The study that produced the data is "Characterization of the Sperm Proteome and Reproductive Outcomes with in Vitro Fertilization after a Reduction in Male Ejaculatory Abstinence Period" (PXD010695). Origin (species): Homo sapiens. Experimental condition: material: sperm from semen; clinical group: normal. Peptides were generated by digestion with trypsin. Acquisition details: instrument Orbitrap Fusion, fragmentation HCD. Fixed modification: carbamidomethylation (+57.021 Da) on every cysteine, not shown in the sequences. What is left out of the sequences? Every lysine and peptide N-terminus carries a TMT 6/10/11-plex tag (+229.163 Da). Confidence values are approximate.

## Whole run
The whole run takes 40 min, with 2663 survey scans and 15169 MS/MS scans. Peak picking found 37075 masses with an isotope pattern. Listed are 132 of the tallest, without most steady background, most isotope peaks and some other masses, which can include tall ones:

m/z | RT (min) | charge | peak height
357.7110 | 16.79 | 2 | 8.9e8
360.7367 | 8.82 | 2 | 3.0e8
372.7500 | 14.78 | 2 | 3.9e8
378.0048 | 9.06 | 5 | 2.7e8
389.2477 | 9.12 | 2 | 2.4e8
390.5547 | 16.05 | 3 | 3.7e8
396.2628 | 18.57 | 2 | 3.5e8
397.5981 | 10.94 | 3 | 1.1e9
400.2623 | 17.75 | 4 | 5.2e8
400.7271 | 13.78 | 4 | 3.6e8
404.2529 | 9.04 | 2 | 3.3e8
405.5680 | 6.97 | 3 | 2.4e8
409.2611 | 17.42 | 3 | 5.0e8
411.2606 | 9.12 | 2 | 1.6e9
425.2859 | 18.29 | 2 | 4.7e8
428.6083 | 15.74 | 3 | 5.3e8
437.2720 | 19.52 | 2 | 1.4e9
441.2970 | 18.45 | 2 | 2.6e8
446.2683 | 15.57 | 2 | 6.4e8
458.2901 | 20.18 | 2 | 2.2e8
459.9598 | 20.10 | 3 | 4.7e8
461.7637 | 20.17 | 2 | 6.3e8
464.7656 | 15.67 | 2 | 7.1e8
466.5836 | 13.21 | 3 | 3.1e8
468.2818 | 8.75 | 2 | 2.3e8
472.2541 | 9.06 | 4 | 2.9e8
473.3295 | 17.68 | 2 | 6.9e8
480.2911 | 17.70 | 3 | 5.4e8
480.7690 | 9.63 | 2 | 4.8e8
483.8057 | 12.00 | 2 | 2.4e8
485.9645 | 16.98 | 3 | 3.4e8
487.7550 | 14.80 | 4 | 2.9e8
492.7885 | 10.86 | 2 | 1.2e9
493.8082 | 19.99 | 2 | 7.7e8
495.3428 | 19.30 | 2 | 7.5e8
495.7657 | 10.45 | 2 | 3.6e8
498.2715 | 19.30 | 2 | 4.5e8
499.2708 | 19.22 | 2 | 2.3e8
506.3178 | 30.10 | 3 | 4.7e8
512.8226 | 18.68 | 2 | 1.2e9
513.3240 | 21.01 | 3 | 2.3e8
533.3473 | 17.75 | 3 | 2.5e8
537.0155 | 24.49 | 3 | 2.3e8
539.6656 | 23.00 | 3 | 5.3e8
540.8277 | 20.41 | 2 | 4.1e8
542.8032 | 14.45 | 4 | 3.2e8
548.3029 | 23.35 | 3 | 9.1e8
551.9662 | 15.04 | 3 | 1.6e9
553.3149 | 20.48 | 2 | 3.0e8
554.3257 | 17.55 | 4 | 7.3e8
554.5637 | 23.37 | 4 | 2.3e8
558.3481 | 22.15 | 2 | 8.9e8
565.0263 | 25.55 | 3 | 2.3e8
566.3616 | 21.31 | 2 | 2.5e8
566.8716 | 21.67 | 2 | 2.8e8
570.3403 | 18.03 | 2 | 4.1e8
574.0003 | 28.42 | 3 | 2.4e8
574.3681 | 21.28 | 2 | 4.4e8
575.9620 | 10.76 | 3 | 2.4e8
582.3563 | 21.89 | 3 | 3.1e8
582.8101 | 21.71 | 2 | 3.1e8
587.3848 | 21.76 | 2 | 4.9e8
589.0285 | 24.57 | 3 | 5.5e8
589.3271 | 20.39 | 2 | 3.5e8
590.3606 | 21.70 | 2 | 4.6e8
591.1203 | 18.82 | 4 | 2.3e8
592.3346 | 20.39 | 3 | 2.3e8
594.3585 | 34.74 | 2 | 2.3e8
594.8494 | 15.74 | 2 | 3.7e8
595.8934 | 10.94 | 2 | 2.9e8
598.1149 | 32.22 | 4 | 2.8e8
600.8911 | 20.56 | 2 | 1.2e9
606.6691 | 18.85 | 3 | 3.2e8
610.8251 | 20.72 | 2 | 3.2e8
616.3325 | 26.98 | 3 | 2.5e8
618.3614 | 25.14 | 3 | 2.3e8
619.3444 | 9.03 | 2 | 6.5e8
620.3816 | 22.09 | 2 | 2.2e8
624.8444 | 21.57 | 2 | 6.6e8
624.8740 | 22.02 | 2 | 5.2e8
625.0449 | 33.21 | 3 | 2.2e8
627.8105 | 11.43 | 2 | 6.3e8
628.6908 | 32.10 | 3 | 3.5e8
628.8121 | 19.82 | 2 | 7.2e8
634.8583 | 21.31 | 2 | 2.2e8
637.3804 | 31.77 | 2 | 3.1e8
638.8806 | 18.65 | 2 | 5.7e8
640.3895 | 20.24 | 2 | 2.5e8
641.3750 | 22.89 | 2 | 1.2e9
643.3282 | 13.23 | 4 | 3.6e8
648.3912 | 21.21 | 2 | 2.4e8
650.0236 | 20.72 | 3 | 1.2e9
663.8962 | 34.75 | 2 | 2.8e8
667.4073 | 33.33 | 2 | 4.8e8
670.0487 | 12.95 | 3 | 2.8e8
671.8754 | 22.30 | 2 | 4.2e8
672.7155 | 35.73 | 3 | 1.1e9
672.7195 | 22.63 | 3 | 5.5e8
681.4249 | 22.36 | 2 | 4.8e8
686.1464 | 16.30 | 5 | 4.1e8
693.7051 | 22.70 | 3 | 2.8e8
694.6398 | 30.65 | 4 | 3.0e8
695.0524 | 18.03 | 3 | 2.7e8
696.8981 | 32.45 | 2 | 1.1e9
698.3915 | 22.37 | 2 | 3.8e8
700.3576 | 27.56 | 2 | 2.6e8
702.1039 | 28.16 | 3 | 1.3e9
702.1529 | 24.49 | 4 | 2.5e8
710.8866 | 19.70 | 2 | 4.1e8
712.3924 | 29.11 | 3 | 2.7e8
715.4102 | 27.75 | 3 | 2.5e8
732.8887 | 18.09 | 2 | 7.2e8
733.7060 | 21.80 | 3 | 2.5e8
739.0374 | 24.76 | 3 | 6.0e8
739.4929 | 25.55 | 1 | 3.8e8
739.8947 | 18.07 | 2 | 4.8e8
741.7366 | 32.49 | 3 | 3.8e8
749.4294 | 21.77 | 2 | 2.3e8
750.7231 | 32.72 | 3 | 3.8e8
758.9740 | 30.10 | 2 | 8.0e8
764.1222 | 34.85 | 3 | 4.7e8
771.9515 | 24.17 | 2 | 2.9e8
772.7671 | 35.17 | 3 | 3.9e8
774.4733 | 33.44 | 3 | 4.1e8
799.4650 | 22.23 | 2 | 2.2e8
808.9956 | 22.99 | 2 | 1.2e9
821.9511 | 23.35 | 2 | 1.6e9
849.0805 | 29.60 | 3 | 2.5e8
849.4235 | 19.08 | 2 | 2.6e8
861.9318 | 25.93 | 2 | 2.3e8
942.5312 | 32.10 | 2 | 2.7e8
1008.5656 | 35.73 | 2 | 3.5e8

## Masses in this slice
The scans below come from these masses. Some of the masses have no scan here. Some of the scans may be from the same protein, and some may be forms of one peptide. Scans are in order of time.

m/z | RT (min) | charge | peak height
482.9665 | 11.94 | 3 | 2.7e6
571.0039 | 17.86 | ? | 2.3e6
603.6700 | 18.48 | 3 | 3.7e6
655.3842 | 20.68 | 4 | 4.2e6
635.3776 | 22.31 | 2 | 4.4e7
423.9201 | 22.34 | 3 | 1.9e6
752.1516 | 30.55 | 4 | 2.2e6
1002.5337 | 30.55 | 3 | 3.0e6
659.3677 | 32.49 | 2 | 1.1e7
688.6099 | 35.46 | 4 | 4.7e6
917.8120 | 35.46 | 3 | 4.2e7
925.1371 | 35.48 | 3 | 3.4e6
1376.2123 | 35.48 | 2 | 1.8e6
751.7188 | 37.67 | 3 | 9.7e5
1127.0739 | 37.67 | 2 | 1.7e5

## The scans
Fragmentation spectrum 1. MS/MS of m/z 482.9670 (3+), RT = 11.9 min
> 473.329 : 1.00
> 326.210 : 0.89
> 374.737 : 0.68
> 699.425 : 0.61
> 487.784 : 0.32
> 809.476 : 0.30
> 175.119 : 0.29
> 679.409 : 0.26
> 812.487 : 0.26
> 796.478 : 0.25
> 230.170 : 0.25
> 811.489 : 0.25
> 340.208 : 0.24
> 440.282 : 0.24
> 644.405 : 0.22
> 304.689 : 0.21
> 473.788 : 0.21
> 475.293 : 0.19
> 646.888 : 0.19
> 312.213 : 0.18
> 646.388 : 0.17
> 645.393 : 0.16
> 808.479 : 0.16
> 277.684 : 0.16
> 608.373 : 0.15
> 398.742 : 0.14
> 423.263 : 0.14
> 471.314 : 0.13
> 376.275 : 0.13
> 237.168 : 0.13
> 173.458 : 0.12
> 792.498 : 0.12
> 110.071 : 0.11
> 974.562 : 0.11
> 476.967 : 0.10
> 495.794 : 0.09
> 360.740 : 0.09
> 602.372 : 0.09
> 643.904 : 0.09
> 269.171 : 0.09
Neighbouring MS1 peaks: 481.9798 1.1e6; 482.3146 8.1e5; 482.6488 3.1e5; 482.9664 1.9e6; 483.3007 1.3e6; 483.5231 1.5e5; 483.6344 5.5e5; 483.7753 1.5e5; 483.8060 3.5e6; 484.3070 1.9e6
Assigned peaks:
  376.275 y1
  473.329 y2
  237.168 y2 2+
  602.372 y3
  699.425 y4
  796.478 y5
  398.742 y5 2+
  495.794 y7 2+
  277.684 b3 2+
  326.210 b4 2+
  374.737 b5 2+
  423.263 b6 2+
  974.562 b7
  487.784 b7 2+
  440.282 b2-NH3
  269.171 b3-NH3 2+
  476.967 precursor-H2O 3+
  230.170 whole tag
Hits: {"RAPPPPEPK": "very strong, 99%"}

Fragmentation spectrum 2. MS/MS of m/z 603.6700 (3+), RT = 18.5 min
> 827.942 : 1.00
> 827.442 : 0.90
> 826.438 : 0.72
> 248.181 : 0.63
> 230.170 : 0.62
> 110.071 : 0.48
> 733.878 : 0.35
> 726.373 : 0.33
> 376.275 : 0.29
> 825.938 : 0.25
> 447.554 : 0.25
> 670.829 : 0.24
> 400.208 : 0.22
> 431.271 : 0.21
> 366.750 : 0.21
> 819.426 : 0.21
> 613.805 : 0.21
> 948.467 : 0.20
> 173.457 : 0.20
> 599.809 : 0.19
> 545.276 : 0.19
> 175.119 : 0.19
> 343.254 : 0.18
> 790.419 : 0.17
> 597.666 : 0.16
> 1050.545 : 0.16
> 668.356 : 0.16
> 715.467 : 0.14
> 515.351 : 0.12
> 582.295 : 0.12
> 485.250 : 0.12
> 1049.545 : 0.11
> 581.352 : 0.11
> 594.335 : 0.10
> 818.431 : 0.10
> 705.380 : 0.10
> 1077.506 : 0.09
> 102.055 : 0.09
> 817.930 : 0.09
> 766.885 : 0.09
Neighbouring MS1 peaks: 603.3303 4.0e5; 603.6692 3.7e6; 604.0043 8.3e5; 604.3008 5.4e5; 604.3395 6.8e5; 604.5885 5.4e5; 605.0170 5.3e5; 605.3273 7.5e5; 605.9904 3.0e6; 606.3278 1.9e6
Assigned peaks:
  376.275 y1
  366.750 y4 2+
  431.271 y5 2+
  668.356 y10 2+
  733.878 y11 2+
  343.254 b1
  705.380 b5
  819.426 b6
  948.467 b7
  1077.506 b8
  515.351 y2-NH3
  715.467 y4-NH3
  597.666 precursor-H2O 3+
  102.055 Imm-E
  230.170 whole tag
Hits: {"LMSSGNEESLRK": "very strong, 99%"}

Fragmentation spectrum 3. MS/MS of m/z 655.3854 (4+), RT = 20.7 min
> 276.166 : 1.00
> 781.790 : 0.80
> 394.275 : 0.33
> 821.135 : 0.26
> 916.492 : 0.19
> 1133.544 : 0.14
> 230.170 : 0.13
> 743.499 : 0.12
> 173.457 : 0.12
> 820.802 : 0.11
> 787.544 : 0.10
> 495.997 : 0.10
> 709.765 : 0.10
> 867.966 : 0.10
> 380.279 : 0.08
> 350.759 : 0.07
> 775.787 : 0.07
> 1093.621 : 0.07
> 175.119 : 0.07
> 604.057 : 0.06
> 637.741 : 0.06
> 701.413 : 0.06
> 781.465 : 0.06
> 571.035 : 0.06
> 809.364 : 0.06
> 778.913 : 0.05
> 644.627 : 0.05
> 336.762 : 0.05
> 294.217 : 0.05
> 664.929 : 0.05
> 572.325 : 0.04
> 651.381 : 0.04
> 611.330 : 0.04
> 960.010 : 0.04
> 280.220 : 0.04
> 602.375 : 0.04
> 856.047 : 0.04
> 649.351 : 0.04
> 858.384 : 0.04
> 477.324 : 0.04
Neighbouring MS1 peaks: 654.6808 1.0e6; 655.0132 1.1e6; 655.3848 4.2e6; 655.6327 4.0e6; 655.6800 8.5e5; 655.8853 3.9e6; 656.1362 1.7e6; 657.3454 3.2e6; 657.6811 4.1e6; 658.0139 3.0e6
Assigned peaks:
  175.119 y1
  276.166 y2
  809.364 y7
  1133.544 y10
  867.966 y13 2+
  916.492 y14 2+
  611.330 y14 3+
  960.010 y15 2+
  294.217 b1 2+
  350.759 b2 2+
  787.544 b3
  394.275 b3 2+
  743.499 b7 2+
  495.997 b7 3+
  856.047 b9 2+
  571.035 b9 3+
  604.057 b10 3+
  637.741 b11 3+
  709.765 b13 3+
  781.790 b15 3+
  230.170 whole tag
Hits: {"KLSPPFKPQVTSETDTR": "very strong, 99%"}

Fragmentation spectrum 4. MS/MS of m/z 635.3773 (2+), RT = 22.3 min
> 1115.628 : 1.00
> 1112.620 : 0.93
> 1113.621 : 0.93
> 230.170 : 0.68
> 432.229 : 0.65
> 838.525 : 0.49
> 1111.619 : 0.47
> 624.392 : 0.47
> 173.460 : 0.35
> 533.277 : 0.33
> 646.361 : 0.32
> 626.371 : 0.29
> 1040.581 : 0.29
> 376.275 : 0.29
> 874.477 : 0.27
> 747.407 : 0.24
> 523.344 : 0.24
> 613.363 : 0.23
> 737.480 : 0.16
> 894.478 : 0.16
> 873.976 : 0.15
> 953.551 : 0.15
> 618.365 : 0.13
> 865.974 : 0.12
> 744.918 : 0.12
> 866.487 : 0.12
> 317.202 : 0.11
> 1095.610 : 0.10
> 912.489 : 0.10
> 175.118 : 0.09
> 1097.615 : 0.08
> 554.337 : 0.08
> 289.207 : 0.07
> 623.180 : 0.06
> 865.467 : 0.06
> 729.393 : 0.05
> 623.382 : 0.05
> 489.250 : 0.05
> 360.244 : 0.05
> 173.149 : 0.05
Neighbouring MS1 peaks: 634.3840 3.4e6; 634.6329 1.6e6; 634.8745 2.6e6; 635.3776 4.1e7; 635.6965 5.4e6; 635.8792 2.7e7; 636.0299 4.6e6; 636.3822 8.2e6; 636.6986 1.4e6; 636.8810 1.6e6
Assigned peaks:
  376.275 y1
  523.344 y2
  624.392 y3
  737.480 y4
  838.525 y5
  953.551 y6
  317.202 b1
  432.229 b2
  533.277 b3
  646.361 b4
  747.407 b5
  894.478 b6
  729.393 b5-H2O
  289.207 a1
  618.365 a4
  866.487 a6
  626.371 precursor-H2O 2+
  230.170 whole tag
Hits: {"SDTITFK": "very strong, 99%"}

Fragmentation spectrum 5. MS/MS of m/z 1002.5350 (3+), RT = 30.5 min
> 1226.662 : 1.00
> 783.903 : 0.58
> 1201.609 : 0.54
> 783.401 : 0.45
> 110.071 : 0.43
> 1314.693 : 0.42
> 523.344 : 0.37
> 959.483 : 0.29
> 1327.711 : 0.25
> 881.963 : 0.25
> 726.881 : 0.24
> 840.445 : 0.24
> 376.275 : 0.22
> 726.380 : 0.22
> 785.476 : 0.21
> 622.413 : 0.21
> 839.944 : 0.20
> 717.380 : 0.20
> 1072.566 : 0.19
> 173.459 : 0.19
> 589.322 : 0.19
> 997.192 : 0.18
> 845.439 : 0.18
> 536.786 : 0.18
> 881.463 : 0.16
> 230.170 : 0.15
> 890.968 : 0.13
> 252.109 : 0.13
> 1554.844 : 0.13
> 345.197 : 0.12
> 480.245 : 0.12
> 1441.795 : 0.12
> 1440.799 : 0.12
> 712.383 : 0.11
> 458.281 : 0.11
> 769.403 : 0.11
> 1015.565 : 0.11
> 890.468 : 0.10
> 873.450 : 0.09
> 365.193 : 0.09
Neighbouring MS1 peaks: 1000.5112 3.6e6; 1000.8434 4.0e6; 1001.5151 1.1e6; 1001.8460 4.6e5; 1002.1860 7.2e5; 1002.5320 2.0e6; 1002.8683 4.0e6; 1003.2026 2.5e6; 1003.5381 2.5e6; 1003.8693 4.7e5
Assigned peaks:
  376.275 y1
  523.344 y2
  622.413 y3
  785.476 y4
  1015.565 y6
  1226.662 y8
  1327.711 y9
  1440.799 y10
  1554.844 y11
  345.197 b1
  458.281 b2
  589.322 b3
  717.380 b4
  845.439 b5
  959.483 b6
  1072.566 b7
  1201.609 b8
  1314.693 b9
  726.380 b10 2+
  783.401 b11 2+
  839.944 b12 2+
  890.468 b13 2+
  712.383 y10-NH3 2+
  769.403 y11-NH3 2+
  881.463 b13-H2O 2+
  252.109 internal HN
  365.193 internal LHN
  110.071 Imm-H
  230.170 whole tag
  726.881 b10 2+ M+1
  783.903 b11 2+ M+1
  840.445 b12 2+ M+1
  881.963 b13-H2O 2+ M+1
  890.968 b13 2+ M+1
  1441.795 y10 M+1
Hits: {"DIMQQNLELHNLTPNTEYVFK": "very strong, 99%"}

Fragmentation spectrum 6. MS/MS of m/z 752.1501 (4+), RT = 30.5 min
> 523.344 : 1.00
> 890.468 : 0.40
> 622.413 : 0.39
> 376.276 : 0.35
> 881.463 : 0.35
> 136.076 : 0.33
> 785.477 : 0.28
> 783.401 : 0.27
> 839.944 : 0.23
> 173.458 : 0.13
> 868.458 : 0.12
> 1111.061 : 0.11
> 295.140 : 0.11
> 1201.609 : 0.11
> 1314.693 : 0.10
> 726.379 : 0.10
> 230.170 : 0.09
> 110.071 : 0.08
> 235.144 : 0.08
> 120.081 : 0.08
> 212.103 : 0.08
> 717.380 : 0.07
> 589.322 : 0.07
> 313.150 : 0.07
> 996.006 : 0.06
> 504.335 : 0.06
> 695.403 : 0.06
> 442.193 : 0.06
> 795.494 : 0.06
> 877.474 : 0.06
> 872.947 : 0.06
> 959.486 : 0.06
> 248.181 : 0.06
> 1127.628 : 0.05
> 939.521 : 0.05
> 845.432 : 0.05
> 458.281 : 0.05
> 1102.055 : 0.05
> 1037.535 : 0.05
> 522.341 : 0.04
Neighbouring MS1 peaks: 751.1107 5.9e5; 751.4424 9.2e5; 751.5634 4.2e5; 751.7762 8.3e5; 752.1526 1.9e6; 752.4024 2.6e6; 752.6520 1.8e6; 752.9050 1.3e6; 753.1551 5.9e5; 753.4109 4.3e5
Same neutral mass as scan 5, at another charge and at about the same time. Recurring here: that scan's b10 2+, b11 2+, b12 2+, b13 2+, y1, y2, y3 and y4.
Assigned peaks:
  376.276 y1
  523.344 y2
  622.413 y3
  785.477 y4
  458.281 b2
  589.322 b3
  717.380 b4
  845.432 b5
  959.486 b6
  1201.609 b8
  1314.693 b9
  726.379 b10 2+
  783.401 b11 2+
  839.944 b12 2+
  890.468 b13 2+
  996.006 b15 2+
  1111.061 b17 2+
  881.463 b13-H2O 2+
  1037.535 b16-H2O 2+
  1102.055 b17-H2O 2+
  212.103 internal PN
  295.140 internal TPN-H2O
  313.150 internal TPN
  442.193 internal PNTE
  110.071 Imm-H
  120.081 Imm-F
  136.076 Imm-Y
  230.170 whole tag
Hits: {"DIMQQNLELHNLTPNTEYVFK": "very strong, 99%"}

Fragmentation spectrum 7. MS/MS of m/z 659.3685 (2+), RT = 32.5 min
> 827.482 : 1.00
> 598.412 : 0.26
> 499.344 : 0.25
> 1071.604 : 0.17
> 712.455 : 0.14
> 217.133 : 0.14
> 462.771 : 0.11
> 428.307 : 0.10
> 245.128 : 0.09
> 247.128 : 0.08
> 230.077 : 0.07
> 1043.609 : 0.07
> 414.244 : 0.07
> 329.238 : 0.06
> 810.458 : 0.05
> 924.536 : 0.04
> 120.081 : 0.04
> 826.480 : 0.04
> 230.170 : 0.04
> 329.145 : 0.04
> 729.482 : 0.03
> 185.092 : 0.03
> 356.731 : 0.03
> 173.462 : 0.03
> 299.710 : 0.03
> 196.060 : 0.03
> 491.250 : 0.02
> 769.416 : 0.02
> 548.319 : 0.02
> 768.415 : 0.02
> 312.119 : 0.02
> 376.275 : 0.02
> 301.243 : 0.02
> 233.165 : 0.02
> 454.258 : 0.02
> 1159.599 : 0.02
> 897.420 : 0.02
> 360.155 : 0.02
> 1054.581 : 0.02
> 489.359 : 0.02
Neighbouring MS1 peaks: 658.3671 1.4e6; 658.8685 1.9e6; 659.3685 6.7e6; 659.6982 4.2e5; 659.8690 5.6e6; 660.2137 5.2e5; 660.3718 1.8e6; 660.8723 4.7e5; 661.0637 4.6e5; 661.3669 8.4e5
Assigned peaks:
  247.128 y2
  491.250 y4
  329.238 b1
  428.307 b2
  499.344 b3
  598.412 b4
  712.455 b5
  827.482 b6
  924.536 b7
  1071.604 b8
  810.458 b6-NH3
  1054.581 b8-NH3
  301.243 a1
  1043.609 a8
  217.133 internal PF-CO
  230.077 internal ND
  245.128 internal PF
  329.145 internal VND
  360.155 internal DPF
  120.081 Imm-F
  230.170 whole tag
Hits: {"VVAVNDPFID": "very strong, 99%"}

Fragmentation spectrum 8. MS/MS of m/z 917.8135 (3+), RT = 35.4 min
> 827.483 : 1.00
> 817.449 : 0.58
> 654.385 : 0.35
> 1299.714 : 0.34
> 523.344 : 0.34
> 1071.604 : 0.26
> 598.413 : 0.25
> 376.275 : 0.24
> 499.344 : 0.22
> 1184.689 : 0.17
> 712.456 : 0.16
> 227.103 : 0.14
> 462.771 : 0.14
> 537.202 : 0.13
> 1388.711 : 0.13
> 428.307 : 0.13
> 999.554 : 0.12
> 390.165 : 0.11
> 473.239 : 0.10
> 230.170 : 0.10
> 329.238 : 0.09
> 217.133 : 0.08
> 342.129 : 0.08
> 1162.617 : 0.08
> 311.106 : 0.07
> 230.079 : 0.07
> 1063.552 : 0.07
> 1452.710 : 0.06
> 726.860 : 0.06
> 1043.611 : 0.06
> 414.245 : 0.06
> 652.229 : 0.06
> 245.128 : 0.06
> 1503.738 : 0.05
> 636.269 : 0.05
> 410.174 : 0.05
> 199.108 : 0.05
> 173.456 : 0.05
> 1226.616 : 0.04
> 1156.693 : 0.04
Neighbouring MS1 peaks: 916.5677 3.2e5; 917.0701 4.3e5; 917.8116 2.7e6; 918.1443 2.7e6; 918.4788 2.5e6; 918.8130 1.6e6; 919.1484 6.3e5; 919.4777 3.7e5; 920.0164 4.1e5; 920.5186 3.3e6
Against scan 7, this peptide measures about 1433.70 Da heavier. Recurring here: scan 7's b1, b2, b3, b4, b5, b6 and b8.
Assigned peaks:
  376.275 y1
  523.344 y2
  654.385 y3
  817.449 y4
  1063.552 y6
  1226.616 y7
  1452.710 y9
  726.860 y9 2+
  329.238 b1
  428.307 b2
  499.344 b3
  598.413 b4
  712.456 b5
  827.483 b6
  1071.604 b8
  1184.689 b9
  1299.714 b10
  999.554 y6-CH4SO
  1162.617 y7-CH4SO
  1388.711 y9-CH4SO
  1503.738 y10-CH4SO
  1043.611 a8
  1156.693 a9
  199.108 internal PE-CO
  217.133 internal PF-CO
  227.103 internal PE
  230.079 internal ND
  245.128 internal PF
  311.106 internal YM(+15.99)
  342.129 internal DPE
  390.165 internal PEY
  410.174 internal YM(+15.99)V
  473.239 internal DPFI
  537.202 internal PEYM(+15.99)
  636.269 internal PEYM(+15.99)V
  230.170 whole tag
Hits: {"VVAVNDPFIDPEYM(+15.99)VYMFK": "very strong, 99%"}

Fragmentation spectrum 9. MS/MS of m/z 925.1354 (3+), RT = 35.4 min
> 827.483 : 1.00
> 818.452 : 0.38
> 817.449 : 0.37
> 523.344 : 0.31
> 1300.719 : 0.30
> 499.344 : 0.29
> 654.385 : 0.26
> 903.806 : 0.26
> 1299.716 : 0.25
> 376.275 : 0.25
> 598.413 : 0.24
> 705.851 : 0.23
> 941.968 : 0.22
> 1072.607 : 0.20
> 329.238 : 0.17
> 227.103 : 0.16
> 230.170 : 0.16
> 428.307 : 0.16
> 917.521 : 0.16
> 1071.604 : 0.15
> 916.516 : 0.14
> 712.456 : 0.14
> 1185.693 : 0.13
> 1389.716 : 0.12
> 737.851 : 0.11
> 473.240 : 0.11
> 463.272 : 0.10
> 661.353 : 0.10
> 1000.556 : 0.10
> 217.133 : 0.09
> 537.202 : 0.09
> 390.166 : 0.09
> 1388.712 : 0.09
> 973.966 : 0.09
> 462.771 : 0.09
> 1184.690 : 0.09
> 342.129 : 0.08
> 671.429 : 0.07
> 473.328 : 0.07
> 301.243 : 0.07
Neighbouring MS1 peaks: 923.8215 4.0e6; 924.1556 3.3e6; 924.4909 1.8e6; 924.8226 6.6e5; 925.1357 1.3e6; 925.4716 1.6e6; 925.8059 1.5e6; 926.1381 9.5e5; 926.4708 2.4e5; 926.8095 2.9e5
Assigned peaks: nothing assigned
Hits: no reliable match

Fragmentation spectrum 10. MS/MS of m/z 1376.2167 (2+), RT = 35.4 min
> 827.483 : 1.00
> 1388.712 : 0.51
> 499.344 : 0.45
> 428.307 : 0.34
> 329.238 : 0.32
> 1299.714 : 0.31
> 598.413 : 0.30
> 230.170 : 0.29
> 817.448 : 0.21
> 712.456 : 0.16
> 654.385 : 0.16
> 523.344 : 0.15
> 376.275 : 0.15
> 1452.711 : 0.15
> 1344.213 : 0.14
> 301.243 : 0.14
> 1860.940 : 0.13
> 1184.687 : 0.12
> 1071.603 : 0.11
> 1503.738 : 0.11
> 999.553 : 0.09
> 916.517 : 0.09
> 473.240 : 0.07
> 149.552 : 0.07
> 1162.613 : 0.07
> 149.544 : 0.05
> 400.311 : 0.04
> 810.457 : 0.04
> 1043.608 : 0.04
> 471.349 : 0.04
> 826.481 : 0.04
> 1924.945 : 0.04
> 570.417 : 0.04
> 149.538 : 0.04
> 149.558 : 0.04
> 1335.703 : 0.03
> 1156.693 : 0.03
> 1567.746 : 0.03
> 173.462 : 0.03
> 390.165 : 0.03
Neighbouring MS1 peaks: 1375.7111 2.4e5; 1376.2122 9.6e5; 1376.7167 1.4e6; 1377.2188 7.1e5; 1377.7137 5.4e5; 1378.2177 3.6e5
The same neutral mass as scan 8, at another charge and at about the same time. Recurring here: scan 8's b8, b9, b10, y1, y2, y3, y4 and y9.
Assigned peaks:
  376.275 y1
  523.344 y2
  654.385 y3
  817.448 y4
  916.517 y5
  1452.711 y9
  1567.746 y10
  1924.945 y13
  329.238 b1
  428.307 b2
  499.344 b3
  598.413 b4
  712.456 b5
  827.483 b6
  1071.603 b8
  1184.687 b9
  1299.714 b10
  999.553 y6-CH4SO
  1162.613 y7-CH4SO
  1388.712 y9-CH4SO
  1503.738 y10-CH4SO
  1860.940 y13-CH4SO
  810.457 b6-NH3
  301.243 a1
  400.311 a2
  471.349 a3
  570.417 a4
  1043.608 a8
  1156.693 a9
  1344.213 precursor-CH4SO 2+
  390.165 internal PEY
  473.240 internal DPFI
  230.170 whole tag
Hits: {"VVAVNDPFIDPEYM(+15.99)VYMFK": "very strong, 99%"}

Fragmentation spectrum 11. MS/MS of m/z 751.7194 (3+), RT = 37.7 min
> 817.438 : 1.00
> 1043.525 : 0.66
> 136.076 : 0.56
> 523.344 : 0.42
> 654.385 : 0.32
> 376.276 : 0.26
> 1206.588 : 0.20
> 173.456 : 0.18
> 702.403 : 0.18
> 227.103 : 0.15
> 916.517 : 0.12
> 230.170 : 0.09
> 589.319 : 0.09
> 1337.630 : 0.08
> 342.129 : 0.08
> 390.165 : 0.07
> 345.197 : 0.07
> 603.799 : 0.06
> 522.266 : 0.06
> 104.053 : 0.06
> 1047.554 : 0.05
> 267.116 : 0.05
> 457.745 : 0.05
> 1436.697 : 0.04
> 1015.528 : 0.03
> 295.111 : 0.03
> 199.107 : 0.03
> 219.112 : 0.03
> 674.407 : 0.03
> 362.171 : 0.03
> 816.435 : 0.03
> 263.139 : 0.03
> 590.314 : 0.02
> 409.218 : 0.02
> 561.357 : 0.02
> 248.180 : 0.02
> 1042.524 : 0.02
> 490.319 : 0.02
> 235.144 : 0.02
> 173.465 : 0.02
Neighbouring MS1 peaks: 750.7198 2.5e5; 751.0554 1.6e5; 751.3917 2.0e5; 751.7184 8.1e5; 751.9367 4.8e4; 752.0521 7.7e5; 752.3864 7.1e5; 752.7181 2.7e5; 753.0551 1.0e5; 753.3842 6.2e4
Compared with scan 8, this peptide measures about 498.28 Da lighter. The peaks in common include scan 8's y1, y2 and y3.
Assigned peaks:
  376.276 y1
  523.344 y2
  654.385 y3
  916.517 y5
  1047.554 y6
  345.197 b1
  589.319 b3
  702.403 b4
  1043.525 b7
  1206.588 b8
  1337.630 b9
  1436.697 b10
  674.407 a4
  1015.528 a7
  199.107 internal PE-CO
  227.103 internal PE
  235.144 internal VY-CO
  263.139 internal VY
  267.116 internal YM-CO
  295.111 internal YM
  342.129 internal DPE
  390.165 internal PEY
  104.053 Imm-M
  136.076 Imm-Y
  230.170 whole tag
Hits: {"DPFIDPEYMVYMFK": "very strong, 99%"}

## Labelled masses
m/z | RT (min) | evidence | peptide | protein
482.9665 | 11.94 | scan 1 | RAPPPPEPK | GAPDHS
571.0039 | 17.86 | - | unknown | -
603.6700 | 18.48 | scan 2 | LMSSGNEESLRK | CPT2
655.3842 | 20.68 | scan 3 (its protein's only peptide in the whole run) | KLSPPFKPQVTSETDTR | AKT1 (rests on one peptide)
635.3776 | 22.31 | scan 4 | SDTITFK | CPT2
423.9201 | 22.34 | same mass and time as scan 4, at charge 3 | SDTITFK | CPT2
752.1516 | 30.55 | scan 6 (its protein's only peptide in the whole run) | DIMQQNLELHNLTPNTEYVFK | TRIM42 (rests on one peptide)
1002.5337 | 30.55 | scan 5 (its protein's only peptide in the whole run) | DIMQQNLELHNLTPNTEYVFK | TRIM42 (rests on one peptide)
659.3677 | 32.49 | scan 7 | VVAVNDPFID | GAPDHS
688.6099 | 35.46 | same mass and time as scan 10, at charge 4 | VVAVNDPFIDPEYM(+15.99)VYMFK | GAPDHS
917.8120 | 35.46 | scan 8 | VVAVNDPFIDPEYM(+15.99)VYMFK | GAPDHS
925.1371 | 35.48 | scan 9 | unknown | -
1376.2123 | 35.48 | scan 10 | VVAVNDPFIDPEYM(+15.99)VYMFK | GAPDHS
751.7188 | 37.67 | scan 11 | DPFIDPEYMVYMFK | GAPDHS
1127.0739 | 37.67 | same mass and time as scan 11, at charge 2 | DPFIDPEYMVYMFK | GAPDHS

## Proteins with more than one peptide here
- Scans 1, 7, 8, 10 and 11: 4 peptides of Glyceraldehyde-3-phosphate dehydrogenase, testis-specific (GAPDHS, O14556). These scans cover residues 25-33 and 101-119 of its 408 residues.
- Scans 2 and 4: 2 peptides of Carnitine O-palmitoyltransferase 2, mitochondrial (CPT2, P23786). These scans cover residues 183-189 and 306-317 of its 658 residues.